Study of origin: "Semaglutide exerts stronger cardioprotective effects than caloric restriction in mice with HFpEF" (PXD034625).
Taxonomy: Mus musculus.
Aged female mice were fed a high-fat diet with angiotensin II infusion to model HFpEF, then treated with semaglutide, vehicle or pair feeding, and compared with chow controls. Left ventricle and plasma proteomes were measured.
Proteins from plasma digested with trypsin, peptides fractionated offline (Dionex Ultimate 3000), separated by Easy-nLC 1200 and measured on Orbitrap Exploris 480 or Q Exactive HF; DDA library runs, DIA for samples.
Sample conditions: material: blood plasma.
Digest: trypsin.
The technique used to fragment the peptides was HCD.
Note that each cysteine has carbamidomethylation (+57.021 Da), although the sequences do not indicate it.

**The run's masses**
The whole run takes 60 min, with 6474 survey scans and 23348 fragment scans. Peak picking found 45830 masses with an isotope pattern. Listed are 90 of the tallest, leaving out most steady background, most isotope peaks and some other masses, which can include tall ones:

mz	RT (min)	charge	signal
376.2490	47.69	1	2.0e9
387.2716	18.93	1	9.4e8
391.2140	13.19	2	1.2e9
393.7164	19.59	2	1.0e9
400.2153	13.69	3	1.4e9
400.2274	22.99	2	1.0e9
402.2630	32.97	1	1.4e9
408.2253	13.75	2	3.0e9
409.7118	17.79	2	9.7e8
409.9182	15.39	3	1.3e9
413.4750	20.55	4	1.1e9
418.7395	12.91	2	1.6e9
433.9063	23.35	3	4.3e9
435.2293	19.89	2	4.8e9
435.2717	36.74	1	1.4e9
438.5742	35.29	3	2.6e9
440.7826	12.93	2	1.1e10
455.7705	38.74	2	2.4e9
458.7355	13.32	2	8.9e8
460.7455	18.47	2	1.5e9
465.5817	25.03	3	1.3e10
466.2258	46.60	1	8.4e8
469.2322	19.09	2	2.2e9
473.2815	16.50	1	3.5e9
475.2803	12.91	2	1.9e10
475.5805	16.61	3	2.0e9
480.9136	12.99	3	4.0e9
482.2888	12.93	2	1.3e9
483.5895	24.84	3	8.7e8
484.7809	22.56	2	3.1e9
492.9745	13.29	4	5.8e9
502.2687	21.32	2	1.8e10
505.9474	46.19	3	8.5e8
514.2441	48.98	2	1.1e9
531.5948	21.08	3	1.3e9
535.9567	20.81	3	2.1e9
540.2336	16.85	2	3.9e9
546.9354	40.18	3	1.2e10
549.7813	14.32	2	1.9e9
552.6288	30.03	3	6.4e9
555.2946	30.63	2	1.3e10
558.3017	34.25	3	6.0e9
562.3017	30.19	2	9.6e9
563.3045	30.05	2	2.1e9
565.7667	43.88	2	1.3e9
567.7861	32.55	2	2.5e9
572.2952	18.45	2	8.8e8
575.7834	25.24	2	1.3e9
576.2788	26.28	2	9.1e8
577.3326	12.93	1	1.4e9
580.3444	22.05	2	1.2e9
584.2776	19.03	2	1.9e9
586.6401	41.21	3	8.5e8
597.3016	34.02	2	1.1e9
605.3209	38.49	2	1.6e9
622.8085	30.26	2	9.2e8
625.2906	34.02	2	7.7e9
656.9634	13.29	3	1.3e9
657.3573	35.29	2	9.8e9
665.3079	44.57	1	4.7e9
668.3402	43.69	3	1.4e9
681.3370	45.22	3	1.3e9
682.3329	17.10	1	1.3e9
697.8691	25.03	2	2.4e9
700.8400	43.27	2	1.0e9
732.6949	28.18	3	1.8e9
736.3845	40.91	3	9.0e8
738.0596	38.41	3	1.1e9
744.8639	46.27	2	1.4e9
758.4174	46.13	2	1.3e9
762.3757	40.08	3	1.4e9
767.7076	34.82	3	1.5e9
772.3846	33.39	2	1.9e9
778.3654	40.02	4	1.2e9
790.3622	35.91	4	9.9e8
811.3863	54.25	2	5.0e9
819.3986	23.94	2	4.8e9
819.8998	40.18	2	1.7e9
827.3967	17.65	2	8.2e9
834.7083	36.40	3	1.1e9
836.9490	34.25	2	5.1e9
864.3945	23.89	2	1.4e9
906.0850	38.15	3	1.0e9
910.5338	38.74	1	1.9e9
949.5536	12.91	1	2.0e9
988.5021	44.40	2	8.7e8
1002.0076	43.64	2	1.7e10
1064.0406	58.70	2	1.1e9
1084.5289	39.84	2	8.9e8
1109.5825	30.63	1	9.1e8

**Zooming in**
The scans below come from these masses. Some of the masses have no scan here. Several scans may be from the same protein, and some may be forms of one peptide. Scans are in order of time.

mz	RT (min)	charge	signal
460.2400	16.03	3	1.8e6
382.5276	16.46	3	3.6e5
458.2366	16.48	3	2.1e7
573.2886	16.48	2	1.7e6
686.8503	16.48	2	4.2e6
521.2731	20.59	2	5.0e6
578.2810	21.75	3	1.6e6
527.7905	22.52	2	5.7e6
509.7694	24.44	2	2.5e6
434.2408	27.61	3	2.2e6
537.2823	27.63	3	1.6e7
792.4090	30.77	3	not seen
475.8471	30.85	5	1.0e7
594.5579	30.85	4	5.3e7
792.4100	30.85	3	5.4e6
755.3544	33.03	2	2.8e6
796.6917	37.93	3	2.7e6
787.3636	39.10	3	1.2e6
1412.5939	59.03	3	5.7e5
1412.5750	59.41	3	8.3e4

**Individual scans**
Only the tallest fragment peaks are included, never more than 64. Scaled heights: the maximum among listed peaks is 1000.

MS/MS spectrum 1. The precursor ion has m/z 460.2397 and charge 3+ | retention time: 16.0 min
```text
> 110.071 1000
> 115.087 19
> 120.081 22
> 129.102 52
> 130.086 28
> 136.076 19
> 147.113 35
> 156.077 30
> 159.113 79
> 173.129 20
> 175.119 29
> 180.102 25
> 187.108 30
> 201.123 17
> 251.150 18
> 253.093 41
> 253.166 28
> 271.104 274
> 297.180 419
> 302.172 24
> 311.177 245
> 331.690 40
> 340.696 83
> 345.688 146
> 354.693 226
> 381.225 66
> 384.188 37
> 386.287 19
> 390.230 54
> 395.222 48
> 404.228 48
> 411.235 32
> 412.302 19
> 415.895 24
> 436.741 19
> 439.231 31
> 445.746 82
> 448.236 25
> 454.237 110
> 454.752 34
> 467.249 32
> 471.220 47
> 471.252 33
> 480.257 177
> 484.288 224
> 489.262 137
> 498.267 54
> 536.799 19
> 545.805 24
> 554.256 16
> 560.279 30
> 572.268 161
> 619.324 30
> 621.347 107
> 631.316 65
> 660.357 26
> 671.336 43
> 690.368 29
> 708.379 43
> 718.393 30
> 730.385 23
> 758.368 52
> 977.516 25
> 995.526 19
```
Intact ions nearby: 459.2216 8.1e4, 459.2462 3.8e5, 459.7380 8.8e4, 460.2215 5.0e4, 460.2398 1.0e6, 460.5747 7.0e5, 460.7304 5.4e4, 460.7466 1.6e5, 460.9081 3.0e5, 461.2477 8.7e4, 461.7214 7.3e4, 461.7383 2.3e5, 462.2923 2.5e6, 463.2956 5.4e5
Sequences that fit:
- LRVDHSVTSLHD, probability 0.99
From: Extracellular matrix protein 1 (Ecm1, Q61508)
Identified fragments: 110.071: Imm-H | 271.104: y2 | 311.177: b5^2 | 354.693: b6^2 | 484.288: b4 | 572.268: y5 | 345.688: b6-18^2 | 489.262: b9-18^2 | 454.237: prec-18^3 | 621.347: b5 | 445.746: b8-18^2 | 159.113: internal SV-28 | 498.267: b9^2 | 758.368: y7 | 395.222: b7-18^2 | 404.228: b7^2 | 471.220: y4 | 671.336: y6 | 708.379: b6 | 253.093: y2-18 | 384.188: y3 | 454.752: b8^2 | 439.231: internal TSLH | 187.108: internal SV | 690.368: b6-18 | 253.166: b2-17 | 977.516: b9-18 | 302.172: b5-18^2 | 545.805: b10-18^2 | 173.129: internal VT-28 | 995.526: b9 | 251.150: internal LH | 201.123: internal VT | 554.256: y5-18

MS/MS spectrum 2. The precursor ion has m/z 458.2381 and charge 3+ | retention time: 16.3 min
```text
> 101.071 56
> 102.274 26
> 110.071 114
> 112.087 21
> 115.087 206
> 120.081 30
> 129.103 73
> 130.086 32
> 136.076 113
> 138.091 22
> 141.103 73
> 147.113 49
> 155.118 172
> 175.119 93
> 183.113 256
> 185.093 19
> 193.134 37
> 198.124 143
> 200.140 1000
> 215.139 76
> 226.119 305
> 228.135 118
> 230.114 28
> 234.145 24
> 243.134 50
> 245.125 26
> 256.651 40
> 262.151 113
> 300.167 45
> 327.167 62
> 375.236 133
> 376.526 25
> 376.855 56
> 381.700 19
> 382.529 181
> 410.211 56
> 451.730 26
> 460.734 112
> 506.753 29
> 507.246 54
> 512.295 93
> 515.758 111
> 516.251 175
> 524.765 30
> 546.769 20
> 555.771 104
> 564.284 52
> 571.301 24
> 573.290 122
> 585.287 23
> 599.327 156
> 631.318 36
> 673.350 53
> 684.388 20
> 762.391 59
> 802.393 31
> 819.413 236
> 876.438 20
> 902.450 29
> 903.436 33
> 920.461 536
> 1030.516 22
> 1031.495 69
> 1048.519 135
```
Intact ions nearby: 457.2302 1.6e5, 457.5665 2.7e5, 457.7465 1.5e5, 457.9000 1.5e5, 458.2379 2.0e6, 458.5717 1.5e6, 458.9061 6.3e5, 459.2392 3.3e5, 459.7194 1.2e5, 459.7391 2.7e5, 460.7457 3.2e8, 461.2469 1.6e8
Sequences that fit:
- NLPQTGYSHLSR, probability 0.99
From: Extracellular matrix protein 1 (Ecm1, Q61508)
Identified fragments: 200.140: a2 | 920.461: y8 | 226.119: internal PQ | 819.413: y7 | 382.529: y10^3 | 516.251: y9-17^2 | 599.327: y5 | 198.124: internal PQ-28 | 1048.519: y9 | 375.236: y3 | 573.290: y10^2 | 228.135: b2 | 110.071: Imm-H | 136.076: Imm-Y | 262.151: y2 | 460.734: y8^2 | 515.758: y9-18^2 | 512.295: y4 | 175.119: y1 | 1031.495: y9-17 | 327.167: internal PQT | 762.391: y6 | 101.071: Imm-Q | 410.211: y7^2 | 564.284: y10-18^2 | 300.167: y5^2 | 256.651: y4^2 | 903.436: y8-17 | 802.393: y7-17 | 524.765: y9^2 | 902.450: y8-18 | 230.114: internal QT | 245.125: y2-17 | 451.730: y8-18^2 | 1030.516: y9-18 | 112.087: Imm-R-17 | 381.700: y6^2

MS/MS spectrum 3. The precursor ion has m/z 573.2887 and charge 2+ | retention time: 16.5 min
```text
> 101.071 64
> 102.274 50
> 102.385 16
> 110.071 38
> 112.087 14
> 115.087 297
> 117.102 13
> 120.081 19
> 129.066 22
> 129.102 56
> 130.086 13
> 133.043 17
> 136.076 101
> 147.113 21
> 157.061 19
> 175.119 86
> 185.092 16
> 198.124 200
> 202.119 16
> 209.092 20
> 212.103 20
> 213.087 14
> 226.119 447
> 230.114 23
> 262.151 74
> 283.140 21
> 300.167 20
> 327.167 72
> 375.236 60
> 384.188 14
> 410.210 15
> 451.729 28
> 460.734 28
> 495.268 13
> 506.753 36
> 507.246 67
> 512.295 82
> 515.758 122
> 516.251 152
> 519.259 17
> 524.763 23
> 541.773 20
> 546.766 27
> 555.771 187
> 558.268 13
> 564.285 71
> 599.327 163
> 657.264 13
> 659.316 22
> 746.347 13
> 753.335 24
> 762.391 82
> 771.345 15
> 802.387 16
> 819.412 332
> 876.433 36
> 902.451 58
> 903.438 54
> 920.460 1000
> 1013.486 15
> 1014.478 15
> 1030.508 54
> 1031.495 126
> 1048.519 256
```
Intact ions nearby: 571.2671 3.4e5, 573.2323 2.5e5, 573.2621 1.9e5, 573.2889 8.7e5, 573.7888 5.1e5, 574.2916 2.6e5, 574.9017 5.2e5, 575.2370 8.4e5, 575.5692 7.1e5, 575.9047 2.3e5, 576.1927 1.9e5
Against scan 2, this peptide measures about 227.13 Da lighter. The two peak together, so the shorter may have broken off the longer in the ion source. The peaks in common include that scan's y5^2, y6, y7, y7^2, y8, y8^2, y9 and y9^2.
Sequences that fit:
- PQTGYSHLSR, probability 0.99
From: Extracellular matrix protein 1 (Ecm1, Q61508)
Identified fragments: 920.460: y8 | 226.119: b2 | 819.412: y7 | 1048.519: y9 | 198.124: a2 | 599.327: y5 | 516.251: y9-17^2 | 1031.495: y9-17 | 515.758: y9-18^2 | 136.076: Imm-Y | 175.119: y1 | 512.295: y4 | 762.391: y6 | 262.151: y2 | 327.167: b3 | 564.285: prec-18^2 | 101.071: Imm-Q | 375.236: y3 | 902.451: y8-18 | 903.438: y8-17 | 1030.508: y9-18 | 110.071: Imm-H | 460.734: y8^2 | 451.729: y8-18^2 | 753.335: b7-18 | 524.763: y9^2 | 230.114: internal QT | 209.092: b2-17 | 300.167: y5^2 | 212.103: internal QT-18 | 202.119: internal QT-28 | 802.387: y7-17 | 410.210: y7^2 | 771.345: b7 | 112.087: Imm-R-17 | 384.188: b4 | 495.268: y4-17

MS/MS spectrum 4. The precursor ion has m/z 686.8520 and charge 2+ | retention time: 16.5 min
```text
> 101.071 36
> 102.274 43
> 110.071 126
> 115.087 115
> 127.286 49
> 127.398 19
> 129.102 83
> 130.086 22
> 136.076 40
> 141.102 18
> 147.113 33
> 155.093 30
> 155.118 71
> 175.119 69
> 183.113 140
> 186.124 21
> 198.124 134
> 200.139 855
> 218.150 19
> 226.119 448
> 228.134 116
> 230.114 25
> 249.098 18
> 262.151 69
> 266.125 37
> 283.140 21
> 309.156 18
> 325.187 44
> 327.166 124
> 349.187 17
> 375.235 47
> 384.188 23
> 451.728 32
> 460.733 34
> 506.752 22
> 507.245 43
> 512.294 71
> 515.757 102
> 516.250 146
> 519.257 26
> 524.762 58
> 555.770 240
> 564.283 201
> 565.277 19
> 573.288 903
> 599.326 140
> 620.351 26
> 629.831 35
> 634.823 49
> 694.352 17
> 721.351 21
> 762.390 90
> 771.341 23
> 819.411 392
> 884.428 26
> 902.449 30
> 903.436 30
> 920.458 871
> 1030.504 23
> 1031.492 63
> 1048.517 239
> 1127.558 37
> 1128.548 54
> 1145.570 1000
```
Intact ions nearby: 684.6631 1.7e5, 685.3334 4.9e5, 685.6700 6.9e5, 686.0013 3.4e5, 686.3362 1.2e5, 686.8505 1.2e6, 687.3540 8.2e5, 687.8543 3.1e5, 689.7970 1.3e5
Same neutral mass as scan 2, at another charge and at about the same time. Recurring here: that scan's y5, y6, y7, y8, y8^2, y9, y9^2 and y10^2.
Sequences that fit:
- NLPQTGYSHLSR, probability 0.99
From: Extracellular matrix protein 1 (Ecm1, Q61508)
Identified fragments: 1145.570: y10 | 573.288: y10^2 | 920.458: y8 | 200.139: a2 | 226.119: internal PQ | 819.411: y7 | 1048.517: y9 | 564.283: y10-18^2 | 516.250: y9-17^2 | 599.326: y5 | 198.124: internal PQ-28 | 110.071: Imm-H | 327.166: internal PQT | 228.134: b2 | 515.757: y9-18^2 | 762.390: y6 | 512.294: y4 | 262.151: y2 | 175.119: y1 | 1031.492: y9-17 | 524.762: y9^2 | 1128.548: y10-17 | 375.235: y3 | 325.187: b3 | 136.076: Imm-Y | 1127.558: y10-18 | 101.071: Imm-Q | 629.831: y11^2 | 460.733: y8^2 | 451.728: y8-18^2 | 902.449: y8-18 | 903.436: y8-17 | 230.114: internal QT | 384.188: internal PQTG | 1030.504: y9-18 | 309.156: internal PQT-18

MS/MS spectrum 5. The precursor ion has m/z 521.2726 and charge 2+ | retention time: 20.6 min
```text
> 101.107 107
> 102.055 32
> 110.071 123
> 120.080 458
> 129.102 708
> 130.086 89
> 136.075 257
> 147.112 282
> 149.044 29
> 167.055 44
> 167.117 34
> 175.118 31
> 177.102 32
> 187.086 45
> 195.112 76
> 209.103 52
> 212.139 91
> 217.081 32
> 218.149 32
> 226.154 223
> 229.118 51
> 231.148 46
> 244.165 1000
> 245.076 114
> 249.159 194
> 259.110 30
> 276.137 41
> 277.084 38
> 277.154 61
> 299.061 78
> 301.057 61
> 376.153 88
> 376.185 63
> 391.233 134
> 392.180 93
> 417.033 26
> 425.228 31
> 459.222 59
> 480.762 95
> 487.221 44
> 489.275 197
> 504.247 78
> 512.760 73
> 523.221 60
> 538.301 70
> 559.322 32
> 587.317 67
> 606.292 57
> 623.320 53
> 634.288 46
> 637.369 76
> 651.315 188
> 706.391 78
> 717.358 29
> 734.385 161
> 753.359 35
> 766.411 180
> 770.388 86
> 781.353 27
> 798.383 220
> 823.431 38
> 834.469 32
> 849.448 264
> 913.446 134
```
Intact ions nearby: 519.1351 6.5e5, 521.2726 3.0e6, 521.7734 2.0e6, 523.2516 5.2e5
Sequences that fit:
- KM[+15.9949]EVFFPK, probability 0.90
From: Protein Z-dependent protease inhibitor (Serpina10, Q8R121)
Identified fragments: 244.165: y2 | 129.102: y1-18 | 120.080: Imm-F | 147.112: y1 | 849.448: y7-64 | 226.154: y2-18 | 798.383: b6 | 489.275: prec-64^2 | 651.315: b5 | 766.411: y6 | 734.385: b6-64 | 391.233: y3 | 913.446: y7 | 101.107: a1 | 212.139: b2-64 | 130.086: y1-17 | 376.153: internal M[+15.9949]EV | 770.388: a6 | 504.247: b4 | 637.369: y5 | 512.760: prec-17^2 | 538.301: y4 | 587.317: b5-64 | 376.185: internal EVF | 523.221: internal M[+15.9949]EVF | 623.320: a5 | 229.118: internal EV | 634.288: b5-17 | 487.221: b4-17 | 276.137: b2 | 277.084: internal M[+15.9949]E | 102.055: Imm-E | 259.110: b2-17 | 781.353: b6-17

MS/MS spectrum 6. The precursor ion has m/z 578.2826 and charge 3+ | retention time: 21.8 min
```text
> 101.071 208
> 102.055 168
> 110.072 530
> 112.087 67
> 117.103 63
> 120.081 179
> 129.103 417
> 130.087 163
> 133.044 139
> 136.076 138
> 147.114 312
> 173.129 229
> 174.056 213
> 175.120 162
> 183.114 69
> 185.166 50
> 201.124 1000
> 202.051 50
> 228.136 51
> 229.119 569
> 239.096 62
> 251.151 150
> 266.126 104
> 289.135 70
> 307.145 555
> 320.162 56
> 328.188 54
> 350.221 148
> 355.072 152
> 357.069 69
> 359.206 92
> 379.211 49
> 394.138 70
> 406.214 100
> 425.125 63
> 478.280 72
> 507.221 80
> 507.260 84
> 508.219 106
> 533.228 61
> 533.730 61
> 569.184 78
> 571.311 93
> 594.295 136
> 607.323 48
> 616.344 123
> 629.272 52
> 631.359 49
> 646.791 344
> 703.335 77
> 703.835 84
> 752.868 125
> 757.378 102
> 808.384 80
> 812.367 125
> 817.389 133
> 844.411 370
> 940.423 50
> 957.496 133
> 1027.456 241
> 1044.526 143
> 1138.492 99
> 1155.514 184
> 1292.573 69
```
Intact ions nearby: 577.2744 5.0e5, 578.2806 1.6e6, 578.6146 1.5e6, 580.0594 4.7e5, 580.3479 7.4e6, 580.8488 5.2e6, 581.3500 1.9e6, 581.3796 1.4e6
Sequences that fit:
- VEVLHQSQW[+31.9898]STVCK, probability 0.90
From: CD5 antigen-like (Cd5l, Q9QWK4)
Identified fragments: 201.124: a2 | 229.119: b2 | 307.145: y2 | 110.072: Imm-H | 129.103: y1-18 | 646.791: y10^2 | 147.114: y1 | 1027.456: y8 | 101.071: Imm-Q | 1155.514: y9 | 102.055: Imm-E | 130.087: y1-17 | 251.151: internal LH | 350.221: internal VLH | 133.044: Imm-C(cam) | 594.295: y5 | 817.389: y13^2 | 752.868: y12^2 | 812.367: y6 | 266.126: internal HQ | 406.214: y3 | 1138.492: y9-17 | 703.835: y11^2 M+1 | 507.260: y4 | 808.384: y13-18^2 | 703.335: y11^2 | 478.280: internal VLHQ | 289.135: y5-17^2 | 1292.573: y10 | 328.188: b3 | 940.423: y7 | 379.211: internal LHQ

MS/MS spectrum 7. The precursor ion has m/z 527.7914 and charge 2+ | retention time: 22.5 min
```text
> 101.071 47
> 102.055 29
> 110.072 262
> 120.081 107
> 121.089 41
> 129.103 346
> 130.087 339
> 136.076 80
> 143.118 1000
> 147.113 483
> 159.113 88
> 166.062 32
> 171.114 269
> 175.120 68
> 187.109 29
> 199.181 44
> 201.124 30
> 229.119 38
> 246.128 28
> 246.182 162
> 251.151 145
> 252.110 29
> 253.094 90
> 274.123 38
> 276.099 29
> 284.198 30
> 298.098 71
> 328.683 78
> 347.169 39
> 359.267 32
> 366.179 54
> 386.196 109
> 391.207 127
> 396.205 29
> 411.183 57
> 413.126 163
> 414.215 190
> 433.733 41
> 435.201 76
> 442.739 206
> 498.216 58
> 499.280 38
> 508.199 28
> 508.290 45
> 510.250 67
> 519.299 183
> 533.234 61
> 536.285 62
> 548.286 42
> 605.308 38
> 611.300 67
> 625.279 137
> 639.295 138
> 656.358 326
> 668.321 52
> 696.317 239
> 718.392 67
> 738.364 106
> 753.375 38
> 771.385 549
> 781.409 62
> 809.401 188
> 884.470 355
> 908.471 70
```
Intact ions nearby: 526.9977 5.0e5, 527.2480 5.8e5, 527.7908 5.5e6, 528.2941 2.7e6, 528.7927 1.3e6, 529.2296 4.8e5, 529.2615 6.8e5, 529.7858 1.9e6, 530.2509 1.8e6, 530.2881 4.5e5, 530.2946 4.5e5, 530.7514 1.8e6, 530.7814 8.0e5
Sequences that fit:
- GLIN[+0.9840]HCIVK, probability 0.99
From: Protein Z-dependent protease inhibitor (Serpina10, Q8R121)
Identified fragments: 143.118: a2 | 771.385: y6 | 147.113: y1 | 884.470: y7 | 129.103: y1-18 | 130.087: y1-17 | 656.358: y5 | 171.114: b2 | 110.072: Imm-H | 696.317: b6 | 442.739: y7^2 | 809.401: b7 | 519.299: y4 | 413.126: internal N[+0.9840]HC | 246.182: y2 | 386.196: y6^2 | 253.094: internal N[+0.9840]H | 328.683: y5^2 | 298.098: internal HC | 908.471: b8 | 510.250: internal HCIV | 536.285: b5 | 781.409: a7 | 411.183: internal HCI | 366.179: internal IN[+0.9840]H | 668.321: a6 | 508.290: a5 | 499.280: y8^2 | 229.119: internal IN[+0.9840] | 274.123: internal CI | 359.267: y3 | 201.124: internal IN[+0.9840]-28 | 284.198: b3 | 246.128: internal CI-28

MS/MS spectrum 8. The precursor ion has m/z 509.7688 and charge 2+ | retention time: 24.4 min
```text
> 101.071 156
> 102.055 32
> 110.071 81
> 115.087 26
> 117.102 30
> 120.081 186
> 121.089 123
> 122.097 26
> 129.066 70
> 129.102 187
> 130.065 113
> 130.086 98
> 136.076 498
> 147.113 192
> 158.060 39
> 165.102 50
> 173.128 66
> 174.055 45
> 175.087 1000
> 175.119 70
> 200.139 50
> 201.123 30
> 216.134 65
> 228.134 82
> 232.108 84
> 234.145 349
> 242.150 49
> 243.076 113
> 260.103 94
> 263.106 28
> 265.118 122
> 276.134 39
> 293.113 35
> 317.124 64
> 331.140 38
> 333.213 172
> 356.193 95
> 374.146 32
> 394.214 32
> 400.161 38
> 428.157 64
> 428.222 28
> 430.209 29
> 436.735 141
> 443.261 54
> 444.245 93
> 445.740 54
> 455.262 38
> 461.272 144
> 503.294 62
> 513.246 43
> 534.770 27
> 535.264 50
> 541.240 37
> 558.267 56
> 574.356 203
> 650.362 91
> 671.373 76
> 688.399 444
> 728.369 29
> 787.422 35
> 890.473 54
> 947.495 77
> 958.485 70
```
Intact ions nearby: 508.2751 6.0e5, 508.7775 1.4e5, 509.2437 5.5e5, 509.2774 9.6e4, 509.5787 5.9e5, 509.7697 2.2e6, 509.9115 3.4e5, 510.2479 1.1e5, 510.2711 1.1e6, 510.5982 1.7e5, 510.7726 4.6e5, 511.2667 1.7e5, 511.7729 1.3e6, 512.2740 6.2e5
Sequences that fit:
- AGW[+15.9949]NLQVSK, probability 0.90
From: CD5 antigen-like (Cd5l, Q9QWK4)
Identified fragments: 688.399: y6 | 234.145: y2 | 574.356: y5 | 147.113: y1 | 129.102: y1-18 | 333.213: y3 | 101.071: a2 | 461.272: y4 | 436.735: y7-18^2 | 130.086: y1-17 | 356.193: internal NLQ | 444.245: y4-17 | 947.495: y8 | 671.373: y6-17 | 129.066: b2 | 216.134: y2-18 | 428.157: b4-17 | 558.267: b5 | 443.261: y4-18 | 445.740: y7^2 | 890.473: y7 | 455.262: internal NLQV | 331.140: b3 | 541.240: b5-17 | 374.146: internal GW[+15.9949]N | 430.209: internal W[+15.9949]NL

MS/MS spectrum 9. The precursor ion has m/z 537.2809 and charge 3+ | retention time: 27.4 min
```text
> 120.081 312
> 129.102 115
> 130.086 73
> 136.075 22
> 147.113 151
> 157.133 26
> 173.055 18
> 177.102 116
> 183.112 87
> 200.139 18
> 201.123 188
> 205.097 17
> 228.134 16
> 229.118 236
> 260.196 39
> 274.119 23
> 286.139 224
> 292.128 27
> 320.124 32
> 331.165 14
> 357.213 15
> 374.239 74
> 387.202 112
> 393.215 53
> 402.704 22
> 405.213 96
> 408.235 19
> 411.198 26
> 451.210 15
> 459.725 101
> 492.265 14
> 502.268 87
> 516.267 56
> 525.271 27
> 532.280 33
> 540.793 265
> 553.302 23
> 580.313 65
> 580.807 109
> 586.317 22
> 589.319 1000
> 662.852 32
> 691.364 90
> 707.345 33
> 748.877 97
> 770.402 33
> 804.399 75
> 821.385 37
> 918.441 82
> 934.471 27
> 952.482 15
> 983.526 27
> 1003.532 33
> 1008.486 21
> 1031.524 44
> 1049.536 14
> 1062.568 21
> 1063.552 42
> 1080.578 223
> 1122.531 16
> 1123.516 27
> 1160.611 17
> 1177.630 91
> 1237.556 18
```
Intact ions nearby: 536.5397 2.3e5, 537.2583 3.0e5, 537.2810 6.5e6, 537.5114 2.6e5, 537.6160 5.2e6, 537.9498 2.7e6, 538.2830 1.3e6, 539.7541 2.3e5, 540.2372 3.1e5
Sequences that fit:
- LDGFPPGRPSPDNLK, probability 0.99
From: Extracellular matrix protein 1 (Ecm1, Q61508)
Identified fragments: 589.319: y11^2 | 120.081: Imm-F | 540.793: y10^2 | 229.118: b2 | 286.139: b3 | 1080.578: y10 | 201.123: a2 | 147.113: y1 | 177.102: internal GF-28 | 129.102: y1-18 | 580.807: y11-17^2 | 748.877: y14^2 | 1177.630: y11 | 691.364: y13^2 | 374.239: y3 | 130.086: y1-17 | 580.313: y11-18^2 | 1063.552: y10-17 | 260.196: y2 | 770.402: y7 | 532.280: y10-17^2 | 320.124: internal DGF | 662.852: y12^2 | 983.526: y9 | 586.317: y5 | 1062.568: y10-18 | 408.235: internal PPGR | 200.139: internal NL-28 | 173.055: internal DG | 205.097: internal GF | 1160.611: y11-17 | 228.134: internal NL | 357.213: y3-17 | 492.265: y9^2

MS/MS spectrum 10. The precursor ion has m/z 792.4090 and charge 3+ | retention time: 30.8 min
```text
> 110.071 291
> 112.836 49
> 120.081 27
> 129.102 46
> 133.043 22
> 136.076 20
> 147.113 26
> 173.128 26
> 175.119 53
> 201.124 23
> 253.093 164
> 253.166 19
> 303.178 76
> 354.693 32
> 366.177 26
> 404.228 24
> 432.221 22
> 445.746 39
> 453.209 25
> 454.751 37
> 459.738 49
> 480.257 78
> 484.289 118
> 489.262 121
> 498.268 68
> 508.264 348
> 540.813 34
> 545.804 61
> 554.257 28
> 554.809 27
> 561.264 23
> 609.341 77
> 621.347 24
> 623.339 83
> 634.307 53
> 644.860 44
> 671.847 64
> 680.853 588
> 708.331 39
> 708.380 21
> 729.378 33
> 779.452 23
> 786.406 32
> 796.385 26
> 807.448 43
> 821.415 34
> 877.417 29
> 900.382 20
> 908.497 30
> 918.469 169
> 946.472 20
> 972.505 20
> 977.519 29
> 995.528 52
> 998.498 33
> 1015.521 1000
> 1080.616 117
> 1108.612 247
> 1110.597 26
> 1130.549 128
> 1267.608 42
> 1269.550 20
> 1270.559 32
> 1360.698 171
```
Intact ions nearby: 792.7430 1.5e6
Compared with scan 1, this peptide measures about 996.51 Da heavier. The peaks in common include scan 1's b4, b5, b6, b6^2, b7^2, b8^2, b9 and b9^2. Moved by the same mass: that scan's y2 to 1267.608 (y10 here).
Sequences that fit:
- LRVDHSVTSLHDPPLFEEQR, probability 0.99
From: Extracellular matrix protein 1 (Ecm1, Q61508)
Identified fragments: 1015.521: y8 | 680.853: b12^2 | 508.264: y8^2 | 110.071: Imm-H | 1108.612: b10 | 1360.698: b12 | 918.469: y7 | 253.093: internal DH | 1130.549: y9 | 489.262: b9-18^2 | 484.289: b4 | 1080.616: a10 | 623.339: b11^2 | 303.178: y2 | 498.268: b9^2 | 671.847: b12-18^2 | 545.804: b10-18^2 | 175.119: y1 | 634.307: y10^2 | 995.528: b9 | 459.738: y7^2 | 807.448: b7 | 1267.608: y10 | 445.746: b8-18^2 | 708.331: y5 | 454.751: b8^2 | 821.415: y6 | 729.378: b13^2 | 998.498: y8-17 | 354.693: b6^2 | 786.406: prec-18^3 | 908.497: b8 | 977.519: b9-18 | 554.809: b10^2 | 120.081: Imm-F | 366.177: internal LHD | 173.128: internal VT-28 | 453.209: internal SLHD | 404.228: b7^2 | 621.347: b5 | 201.124: internal VT | 779.452: a7 | 561.264: y4 | 432.221: y3 | 708.380: b6 | 946.472: y16^2 | 972.505: b17^2 | 253.166: b2-17

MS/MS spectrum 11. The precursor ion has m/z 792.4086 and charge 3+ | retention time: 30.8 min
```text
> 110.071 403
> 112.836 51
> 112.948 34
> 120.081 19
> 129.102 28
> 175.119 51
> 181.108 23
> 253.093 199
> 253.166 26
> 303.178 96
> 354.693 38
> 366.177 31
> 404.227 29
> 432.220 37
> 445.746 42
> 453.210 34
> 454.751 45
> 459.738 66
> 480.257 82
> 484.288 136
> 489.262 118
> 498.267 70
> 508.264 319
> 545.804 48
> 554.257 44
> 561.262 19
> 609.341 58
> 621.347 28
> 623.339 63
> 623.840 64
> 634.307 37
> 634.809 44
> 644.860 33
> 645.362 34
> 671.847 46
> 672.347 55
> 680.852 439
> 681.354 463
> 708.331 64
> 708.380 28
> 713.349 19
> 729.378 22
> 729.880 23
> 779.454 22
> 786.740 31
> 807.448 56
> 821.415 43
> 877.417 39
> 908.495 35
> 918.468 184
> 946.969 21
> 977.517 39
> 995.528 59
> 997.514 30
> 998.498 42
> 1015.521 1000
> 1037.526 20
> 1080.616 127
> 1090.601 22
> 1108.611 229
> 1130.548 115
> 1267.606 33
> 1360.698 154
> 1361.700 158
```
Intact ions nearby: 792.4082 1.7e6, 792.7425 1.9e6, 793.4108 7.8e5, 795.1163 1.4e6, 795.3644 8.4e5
Same precursor as scan 10 and at about the same time. The peaks in common include scan 10's y6, y7, y7^2, y8, y8^2, y9, y10 and y10^2.
Sequences that fit:
- LRVDHSVTSLHDPPLFEEQR, probability 0.99
From: Extracellular matrix protein 1 (Ecm1, Q61508)
Identified fragments: 1015.521: y8 | 681.354: b12^2 M+1 | 680.852: b12^2 | 110.071: Imm-H | 508.264: y8^2 | 1108.611: b10 | 253.093: internal DH | 918.468: y7 | 1361.700: b12 M+1 | 1360.698: b12 | 484.288: b4 | 1080.616: a10 | 489.262: b9-18^2 | 1130.548: y9 | 303.178: y2 | 498.267: b9^2 | 459.738: y7^2 | 708.331: y5 | 623.840: b11^2 M+1 | 623.339: b11^2 | 995.528: b9 | 807.448: b7 | 672.347: b12-18^2 M+1 | 175.119: y1 | 545.804: b10-18^2 | 671.847: b12-18^2 | 454.751: b8^2 | 634.809: y10^2 M+1 | 821.415: y6 | 445.746: b8-18^2 | 998.498: y8-17 | 977.517: b9-18 | 354.693: b6^2 | 634.307: y10^2 | 432.220: y3 | 908.495: b8 | 453.210: internal SLHD | 1267.606: y10 | 786.740: prec-17^3 | 366.177: internal LHD | 997.514: y8-18 | 404.227: b7^2 | 621.347: b5 | 708.380: b6 | 253.166: b2-17 | 729.880: b13^2 M+1 | 1090.601: b10-18 | 779.454: a7 | 729.378: b13^2 | 120.081: Imm-F | 713.349: internal PPLFEE | 561.262: y4

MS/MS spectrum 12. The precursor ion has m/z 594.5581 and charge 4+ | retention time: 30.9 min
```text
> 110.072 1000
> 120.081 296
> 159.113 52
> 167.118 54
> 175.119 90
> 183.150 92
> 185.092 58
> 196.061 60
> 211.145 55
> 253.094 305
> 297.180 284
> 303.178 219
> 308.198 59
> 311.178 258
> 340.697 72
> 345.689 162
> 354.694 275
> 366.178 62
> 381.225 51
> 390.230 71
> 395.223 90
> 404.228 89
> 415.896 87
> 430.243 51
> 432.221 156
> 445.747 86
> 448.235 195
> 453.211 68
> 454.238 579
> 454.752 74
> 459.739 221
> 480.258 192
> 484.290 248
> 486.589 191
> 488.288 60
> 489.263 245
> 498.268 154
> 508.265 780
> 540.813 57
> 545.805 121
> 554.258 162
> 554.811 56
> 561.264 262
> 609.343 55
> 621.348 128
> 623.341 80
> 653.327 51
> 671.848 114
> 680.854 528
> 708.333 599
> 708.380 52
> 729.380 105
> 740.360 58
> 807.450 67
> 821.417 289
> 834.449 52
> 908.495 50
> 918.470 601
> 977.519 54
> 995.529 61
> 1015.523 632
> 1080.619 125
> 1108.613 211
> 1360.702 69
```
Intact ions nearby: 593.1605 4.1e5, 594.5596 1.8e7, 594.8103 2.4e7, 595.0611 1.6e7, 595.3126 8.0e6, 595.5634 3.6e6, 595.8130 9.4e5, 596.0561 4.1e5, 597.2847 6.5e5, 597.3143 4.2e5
The same neutral mass as scan 11, in a different charge state and at about the same time. Shared peaks include scan 11's y3, y4, y5, y6, y7, y7^2, y8 and y8^2.
Sequences that fit:
- LRVDHSVTSLHDPPLFEEQR, probability 0.99
From: Extracellular matrix protein 1 (Ecm1, Q61508)
Identified fragments: 110.072: Imm-H | 508.265: y8^2 | 1015.523: y8 | 918.470: y7 | 708.333: y5 | 454.238: b12^3 | 680.854: b12^2 | 253.094: internal DH | 120.081: Imm-F | 821.417: y6 | 354.694: b6^2 | 561.264: y4 | 311.178: b5^2 | 484.290: b4 | 489.263: b9-18^2 | 459.739: y7^2 | 303.178: y2 | 1108.613: b10 | 486.589: b13^3 | 345.689: b6-18^2 | 432.221: y3 | 498.268: b9^2 | 621.348: b5 | 1080.619: a10 | 545.805: b10-18^2 | 671.848: b12-18^2 | 729.380: b13^2 | 183.150: internal PL-28 | 395.223: b7-18^2 | 175.119: y1 | 404.228: b7^2 | 415.896: b11^3 | 445.747: b8-18^2 | 623.341: b11^2 | 454.752: b8^2 | 1360.702: b12 | 453.211: internal SLHD | 807.450: b7 | 366.178: internal LHD | 995.529: b9 | 308.198: internal PPL | 554.811: b10^2 | 211.145: internal PL | 977.519: b9-18 | 834.449: b15^2 | 708.380: b6 | 908.495: b8

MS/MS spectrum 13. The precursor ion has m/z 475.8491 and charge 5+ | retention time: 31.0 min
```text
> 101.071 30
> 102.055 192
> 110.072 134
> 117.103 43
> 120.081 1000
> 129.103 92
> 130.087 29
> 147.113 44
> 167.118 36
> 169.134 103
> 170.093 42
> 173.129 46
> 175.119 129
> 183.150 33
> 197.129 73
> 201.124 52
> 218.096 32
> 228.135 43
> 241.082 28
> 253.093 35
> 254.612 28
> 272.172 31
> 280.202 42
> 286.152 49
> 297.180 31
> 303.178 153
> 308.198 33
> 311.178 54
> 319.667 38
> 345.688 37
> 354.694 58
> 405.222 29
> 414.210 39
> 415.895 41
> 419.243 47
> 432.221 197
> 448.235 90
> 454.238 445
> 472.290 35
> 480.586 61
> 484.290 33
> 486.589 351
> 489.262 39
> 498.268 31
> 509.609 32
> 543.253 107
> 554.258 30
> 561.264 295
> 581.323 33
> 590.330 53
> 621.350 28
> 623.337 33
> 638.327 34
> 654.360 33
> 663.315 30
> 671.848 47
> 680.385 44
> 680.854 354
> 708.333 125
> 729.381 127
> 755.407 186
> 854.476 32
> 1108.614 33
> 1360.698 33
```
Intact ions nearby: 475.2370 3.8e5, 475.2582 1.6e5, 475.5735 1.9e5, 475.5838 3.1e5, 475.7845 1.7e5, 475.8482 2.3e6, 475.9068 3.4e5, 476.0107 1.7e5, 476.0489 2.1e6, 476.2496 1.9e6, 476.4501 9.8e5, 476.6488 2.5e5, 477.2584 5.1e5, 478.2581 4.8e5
The same neutral mass as scan 10, at another charge and at about the same time. Recurring here: scan 10's b12, b12^2, b13^2, y1, y2, y3, y4 and y5.
Sequences that fit:
- LRVDHSVTSLHDPPLFEEQR, probability 0.99
From: Extracellular matrix protein 1 (Ecm1, Q61508)
Identified fragments: 120.081: Imm-F | 454.238: b12^3 | 680.854: b12^2 | 486.589: b13^3 | 561.264: y4 | 432.221: y3 | 102.055: Imm-E | 303.178: y2 | 110.072: Imm-H | 175.119: y1 | 729.381: b13^2 | 708.333: y5 | 543.253: y4-18 | 354.694: b6^2 | 311.178: b5^2 | 201.124: internal VT | 286.152: y2-17 | 671.848: b12-18^2 | 173.129: internal VT-28 | 415.895: b11^3 | 414.210: y3-18 | 489.262: b9-18^2 | 345.688: b6-18^2 | 253.093: internal DH | 1360.698: b12 | 308.198: internal PPL | 623.337: b11^2 | 484.290: b4 | 1108.614: b10 | 498.268: b9^2 | 101.071: Imm-Q | 621.350: b5

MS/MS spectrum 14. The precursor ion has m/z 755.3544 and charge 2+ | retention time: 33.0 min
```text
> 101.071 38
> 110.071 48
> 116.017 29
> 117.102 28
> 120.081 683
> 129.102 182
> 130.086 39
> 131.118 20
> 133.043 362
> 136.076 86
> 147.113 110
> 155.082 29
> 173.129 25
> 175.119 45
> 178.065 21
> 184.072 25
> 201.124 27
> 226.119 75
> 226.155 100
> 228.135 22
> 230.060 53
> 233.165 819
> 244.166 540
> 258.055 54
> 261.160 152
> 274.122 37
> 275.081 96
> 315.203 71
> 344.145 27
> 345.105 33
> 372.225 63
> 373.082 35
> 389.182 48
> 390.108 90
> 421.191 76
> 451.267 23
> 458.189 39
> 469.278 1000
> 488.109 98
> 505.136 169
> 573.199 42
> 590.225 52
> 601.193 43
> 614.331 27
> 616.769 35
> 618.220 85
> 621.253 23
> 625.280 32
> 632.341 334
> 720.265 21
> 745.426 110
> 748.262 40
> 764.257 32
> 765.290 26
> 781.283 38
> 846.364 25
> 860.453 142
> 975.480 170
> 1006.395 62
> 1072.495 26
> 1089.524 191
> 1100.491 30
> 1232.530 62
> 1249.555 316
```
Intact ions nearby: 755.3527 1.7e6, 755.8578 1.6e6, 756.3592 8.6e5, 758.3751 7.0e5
Sequences that fit:
- FICNDDIYPGAPK, probability 0.99
From: Cation-independent mannose-6-phosphate receptor (Igf2r, Q07113)
Identified fragments: 469.278: y5 | 233.165: a2 | 120.081: Imm-F | 244.166: y2 | 133.043: Imm-C(cam) | 632.341: y6 | 1249.555: y11 | 1089.524: y10 | 129.102: y1-18 | 975.480: y9 | 505.136: internal CNDD | 261.160: b2 | 860.453: y8 | 147.113: y1 | 745.426: y7 | 226.155: y2-18 | 275.081: internal CN | 390.108: internal CND | 136.076: Imm-Y | 421.191: b3 | 226.119: internal PGA | 315.203: y3 | 372.225: y4 | 1232.530: y11-17 | 389.182: internal YPGA | 748.262: b6-17 | 458.189: internal NDDI | 130.086: y1-17 | 274.122: internal IC | 616.769: y11-17^2 | 345.105: internal NDD | 625.280: y11^2 | 155.082: internal PG | 344.145: internal DDI | 765.290: b6 | 1072.495: y10-17

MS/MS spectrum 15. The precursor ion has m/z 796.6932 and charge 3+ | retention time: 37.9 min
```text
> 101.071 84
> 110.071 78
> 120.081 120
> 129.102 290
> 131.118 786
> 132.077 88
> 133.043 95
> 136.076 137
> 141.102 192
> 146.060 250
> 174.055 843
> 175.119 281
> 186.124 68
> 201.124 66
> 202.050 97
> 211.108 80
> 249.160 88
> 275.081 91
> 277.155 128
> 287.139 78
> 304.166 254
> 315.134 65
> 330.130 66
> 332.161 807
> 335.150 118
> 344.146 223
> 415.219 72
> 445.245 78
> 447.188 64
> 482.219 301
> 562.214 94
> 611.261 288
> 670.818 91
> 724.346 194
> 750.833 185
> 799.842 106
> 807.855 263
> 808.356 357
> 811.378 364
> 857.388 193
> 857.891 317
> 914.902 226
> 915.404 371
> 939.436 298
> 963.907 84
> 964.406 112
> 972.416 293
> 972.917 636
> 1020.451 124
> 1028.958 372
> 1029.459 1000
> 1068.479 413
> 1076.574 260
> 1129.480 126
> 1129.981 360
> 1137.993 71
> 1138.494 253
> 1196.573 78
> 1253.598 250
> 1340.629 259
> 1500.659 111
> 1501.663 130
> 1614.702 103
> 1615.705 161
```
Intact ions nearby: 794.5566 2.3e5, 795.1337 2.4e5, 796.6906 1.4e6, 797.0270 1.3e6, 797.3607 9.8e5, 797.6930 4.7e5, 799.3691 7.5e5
Sequences that fit:
- IW[+31.9898]LDDVNCSGKEQSLEFCR, probability 0.90
From: CD5 antigen-like (Cd5l, Q9QWK4)
Identified fragments: 332.161: b2 | 972.917: y16^2 M+1 | 1068.479: y8 | 1028.958: y17^2 | 915.404: y15^2 M+1 | 811.378: y6 | 808.356: y13^2 M+1 | 857.891: y14^2 M+1 | 482.219: y3 | 939.436: y7 | 972.416: y16^2 | 611.261: y4 | 175.119: y1 | 807.855: y13^2 | 1340.629: y11 | 304.166: a2 | 1253.598: y10 | 914.902: y15^2 | 344.146: internal LDD | 724.346: y5 | 857.388: y14^2 | 750.833: y12^2 | 1615.705: y13 M+1 | 1501.663: y12 M+1 | 1129.480: y18-17^2 | 1020.451: y17-17^2 | 120.081: Imm-F | 335.150: y2 | 964.406: y16-17^2 M+1 | 1500.659: y12 | 1614.702: y13 | 133.043: Imm-C(cam) | 562.214: internal W[+31.9898]LDD | 670.818: y11^2 | 275.081: internal NC | 101.071: Imm-Q | 963.907: y16-17^2 | 445.245: b3 | 1196.573: y9 | 1137.993: y18^2 | 186.124: internal GK | 201.124: internal SL | 330.130: internal DDV | 447.188: internal W[+31.9898]LD

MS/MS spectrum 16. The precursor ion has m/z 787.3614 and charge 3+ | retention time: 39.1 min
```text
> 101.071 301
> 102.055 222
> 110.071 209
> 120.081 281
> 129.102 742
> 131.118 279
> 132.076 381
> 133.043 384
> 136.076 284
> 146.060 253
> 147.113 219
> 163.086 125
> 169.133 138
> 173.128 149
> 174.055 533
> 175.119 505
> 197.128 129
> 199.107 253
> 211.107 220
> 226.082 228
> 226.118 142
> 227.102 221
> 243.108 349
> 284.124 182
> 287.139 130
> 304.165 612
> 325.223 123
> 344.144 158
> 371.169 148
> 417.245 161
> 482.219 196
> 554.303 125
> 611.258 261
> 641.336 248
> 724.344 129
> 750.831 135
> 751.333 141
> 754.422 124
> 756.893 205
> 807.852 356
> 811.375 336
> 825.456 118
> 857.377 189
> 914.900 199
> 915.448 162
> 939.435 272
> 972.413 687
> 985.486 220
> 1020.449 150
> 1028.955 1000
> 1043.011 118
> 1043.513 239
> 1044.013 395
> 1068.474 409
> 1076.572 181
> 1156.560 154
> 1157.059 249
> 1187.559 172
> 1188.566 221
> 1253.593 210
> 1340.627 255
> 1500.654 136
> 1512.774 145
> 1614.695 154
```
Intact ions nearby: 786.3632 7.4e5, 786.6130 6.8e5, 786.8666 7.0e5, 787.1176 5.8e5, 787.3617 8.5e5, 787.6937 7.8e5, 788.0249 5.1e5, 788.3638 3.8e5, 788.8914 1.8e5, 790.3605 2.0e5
Compared with scan 15, the neutral mass is about 28.00 Da lighter. Recurring here: that scan's y11, y12, y12^2, y13, y13^2, y15^2, y16^2 and y17^2. Moved by the same mass: that scan's b2 to 304.165, b3 to 417.245.
Sequences that fit:
- IW[+3.9949]LDDVNCSGKEQSLEFCR, probability 0.85
From: CD5 antigen-like (Cd5l, Q9QWK4)
Identified fragments: 1028.955: y17^2 | 972.413: y16^2 | 304.165: b2 | 175.119: y1 | 1068.474: y8 | 133.043: Imm-C(cam) | 807.852: y13^2 | 811.375: y6 | 101.071: Imm-Q | 120.081: Imm-F | 939.435: y7 | 611.258: y4 | 1340.627: y11 | 102.055: Imm-E | 1253.593: y10 | 914.900: y15^2 | 482.219: y3 | 417.245: b3 | 344.144: internal LDD | 1614.695: y13 | 1020.449: b8 | 751.333: y12^2 M+1 | 1500.654: y12 | 750.831: y12^2 | 724.344: y5

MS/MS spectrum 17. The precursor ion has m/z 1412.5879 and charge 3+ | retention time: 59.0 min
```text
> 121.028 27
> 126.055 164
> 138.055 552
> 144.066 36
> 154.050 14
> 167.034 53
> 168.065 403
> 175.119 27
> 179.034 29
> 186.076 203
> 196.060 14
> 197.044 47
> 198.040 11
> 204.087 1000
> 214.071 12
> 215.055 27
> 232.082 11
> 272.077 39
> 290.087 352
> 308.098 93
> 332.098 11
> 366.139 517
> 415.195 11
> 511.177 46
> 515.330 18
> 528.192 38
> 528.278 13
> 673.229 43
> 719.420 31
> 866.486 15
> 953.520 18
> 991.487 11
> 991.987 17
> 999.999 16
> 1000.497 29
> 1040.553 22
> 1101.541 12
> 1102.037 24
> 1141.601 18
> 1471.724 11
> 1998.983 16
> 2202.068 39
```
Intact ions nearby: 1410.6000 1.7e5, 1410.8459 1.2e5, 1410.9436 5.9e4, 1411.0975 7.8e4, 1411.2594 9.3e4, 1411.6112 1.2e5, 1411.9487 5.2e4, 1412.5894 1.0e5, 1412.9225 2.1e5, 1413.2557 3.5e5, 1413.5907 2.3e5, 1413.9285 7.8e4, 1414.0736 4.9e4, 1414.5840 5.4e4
Sequences that fit:
- ASQQLSN[+2236.7623]ETSSFGFNLLR, probability 0.90
From: Protein Z-dependent protease inhibitor (Serpina10, Q8R121)
Identified fragments: 204.087: HexNAc | 138.055: HexNAc fragment | 366.139: HexHexNAc | 168.065: HexNAc-2H2O | 290.087: NeuGc-H2O | 186.076: HexNAc-H2O | 308.098: NeuGc | 2202.068: Y1 | 528.192: Hex2HexNAc | 144.066: HexNAc fragment | 719.420: y6 | 1000.497: Y0^2 M+1 | 175.119: y1 | 1102.037: Y1^2 M+1 | 1040.553: y9 | 953.520: y8 | 515.330: y4 | 1141.601: y10 | 1998.983: Y0 | 999.999: Y0^2 | 866.486: y7 | 528.278: b5 | 1101.541: Y1^2 | 1471.724: y13 | 415.195: b4

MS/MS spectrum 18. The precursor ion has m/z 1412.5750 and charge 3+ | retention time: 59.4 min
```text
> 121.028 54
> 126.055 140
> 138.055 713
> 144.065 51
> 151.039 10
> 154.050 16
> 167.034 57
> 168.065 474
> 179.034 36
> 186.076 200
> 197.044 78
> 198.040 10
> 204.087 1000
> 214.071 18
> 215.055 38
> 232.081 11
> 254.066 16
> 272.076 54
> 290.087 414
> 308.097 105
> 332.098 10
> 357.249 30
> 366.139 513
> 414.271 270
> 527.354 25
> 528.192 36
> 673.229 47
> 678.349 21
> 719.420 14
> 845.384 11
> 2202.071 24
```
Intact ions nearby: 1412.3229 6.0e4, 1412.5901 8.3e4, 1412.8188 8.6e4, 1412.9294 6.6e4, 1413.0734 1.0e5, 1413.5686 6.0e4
Sequences that fit: unassigned

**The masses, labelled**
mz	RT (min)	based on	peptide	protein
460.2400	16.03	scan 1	LRVDHSVTSLHD	Ecm1
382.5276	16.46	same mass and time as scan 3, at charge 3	PQTGYSHLSR	Ecm1
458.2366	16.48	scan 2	NLPQTGYSHLSR	Ecm1
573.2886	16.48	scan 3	PQTGYSHLSR	Ecm1
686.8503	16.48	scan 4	NLPQTGYSHLSR	Ecm1
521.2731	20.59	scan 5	KM[+15.9949]EVFFPK	Serpina10
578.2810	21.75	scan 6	VEVLHQSQW[+31.9898]STVCK	Cd5l
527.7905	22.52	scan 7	GLIN[+0.9840]HCIVK	Serpina10
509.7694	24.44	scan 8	AGW[+15.9949]NLQVSK	Cd5l
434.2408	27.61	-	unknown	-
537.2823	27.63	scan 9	LDGFPPGRPSPDNLK	Ecm1
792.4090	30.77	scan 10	LRVDHSVTSLHDPPLFEEQR	Ecm1
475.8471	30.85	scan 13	LRVDHSVTSLHDPPLFEEQR	Ecm1
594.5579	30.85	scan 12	LRVDHSVTSLHDPPLFEEQR	Ecm1
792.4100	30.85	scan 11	LRVDHSVTSLHDPPLFEEQR	Ecm1
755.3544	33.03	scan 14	FICNDDIYPGAPK	Igf2r
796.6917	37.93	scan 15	IW[+31.9898]LDDVNCSGKEQSLEFCR	Cd5l
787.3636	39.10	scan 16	IW[+3.9949]LDDVNCSGKEQSLEFCR	Cd5l
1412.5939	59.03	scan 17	ASQQLSN[+2236.7623]ETSSFGFNLLR	Serpina10
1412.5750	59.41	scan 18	unknown	-

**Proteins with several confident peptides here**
- Scans 1, 2, 3, 4, 9, 10, 11, 12 and 13: 5 peptides of Extracellular matrix protein 1 (Ecm1, Q61508). These scans cover residues 59-78, 183-197 and 213-224 of its 559 residues.
- Scans 5, 7 and 17: 3 peptides of Protein Z-dependent protease inhibitor (Serpina10, Q8R121). These scans cover residues 75-92, 207-215 and 336-343 of its 448 residues.
- Scans 6, 8, 15 and 16: 3 peptides of CD5 antigen-like (Cd5l, Q9QWK4). These scans cover residues 154-176 and 310-328 of its 352 residues.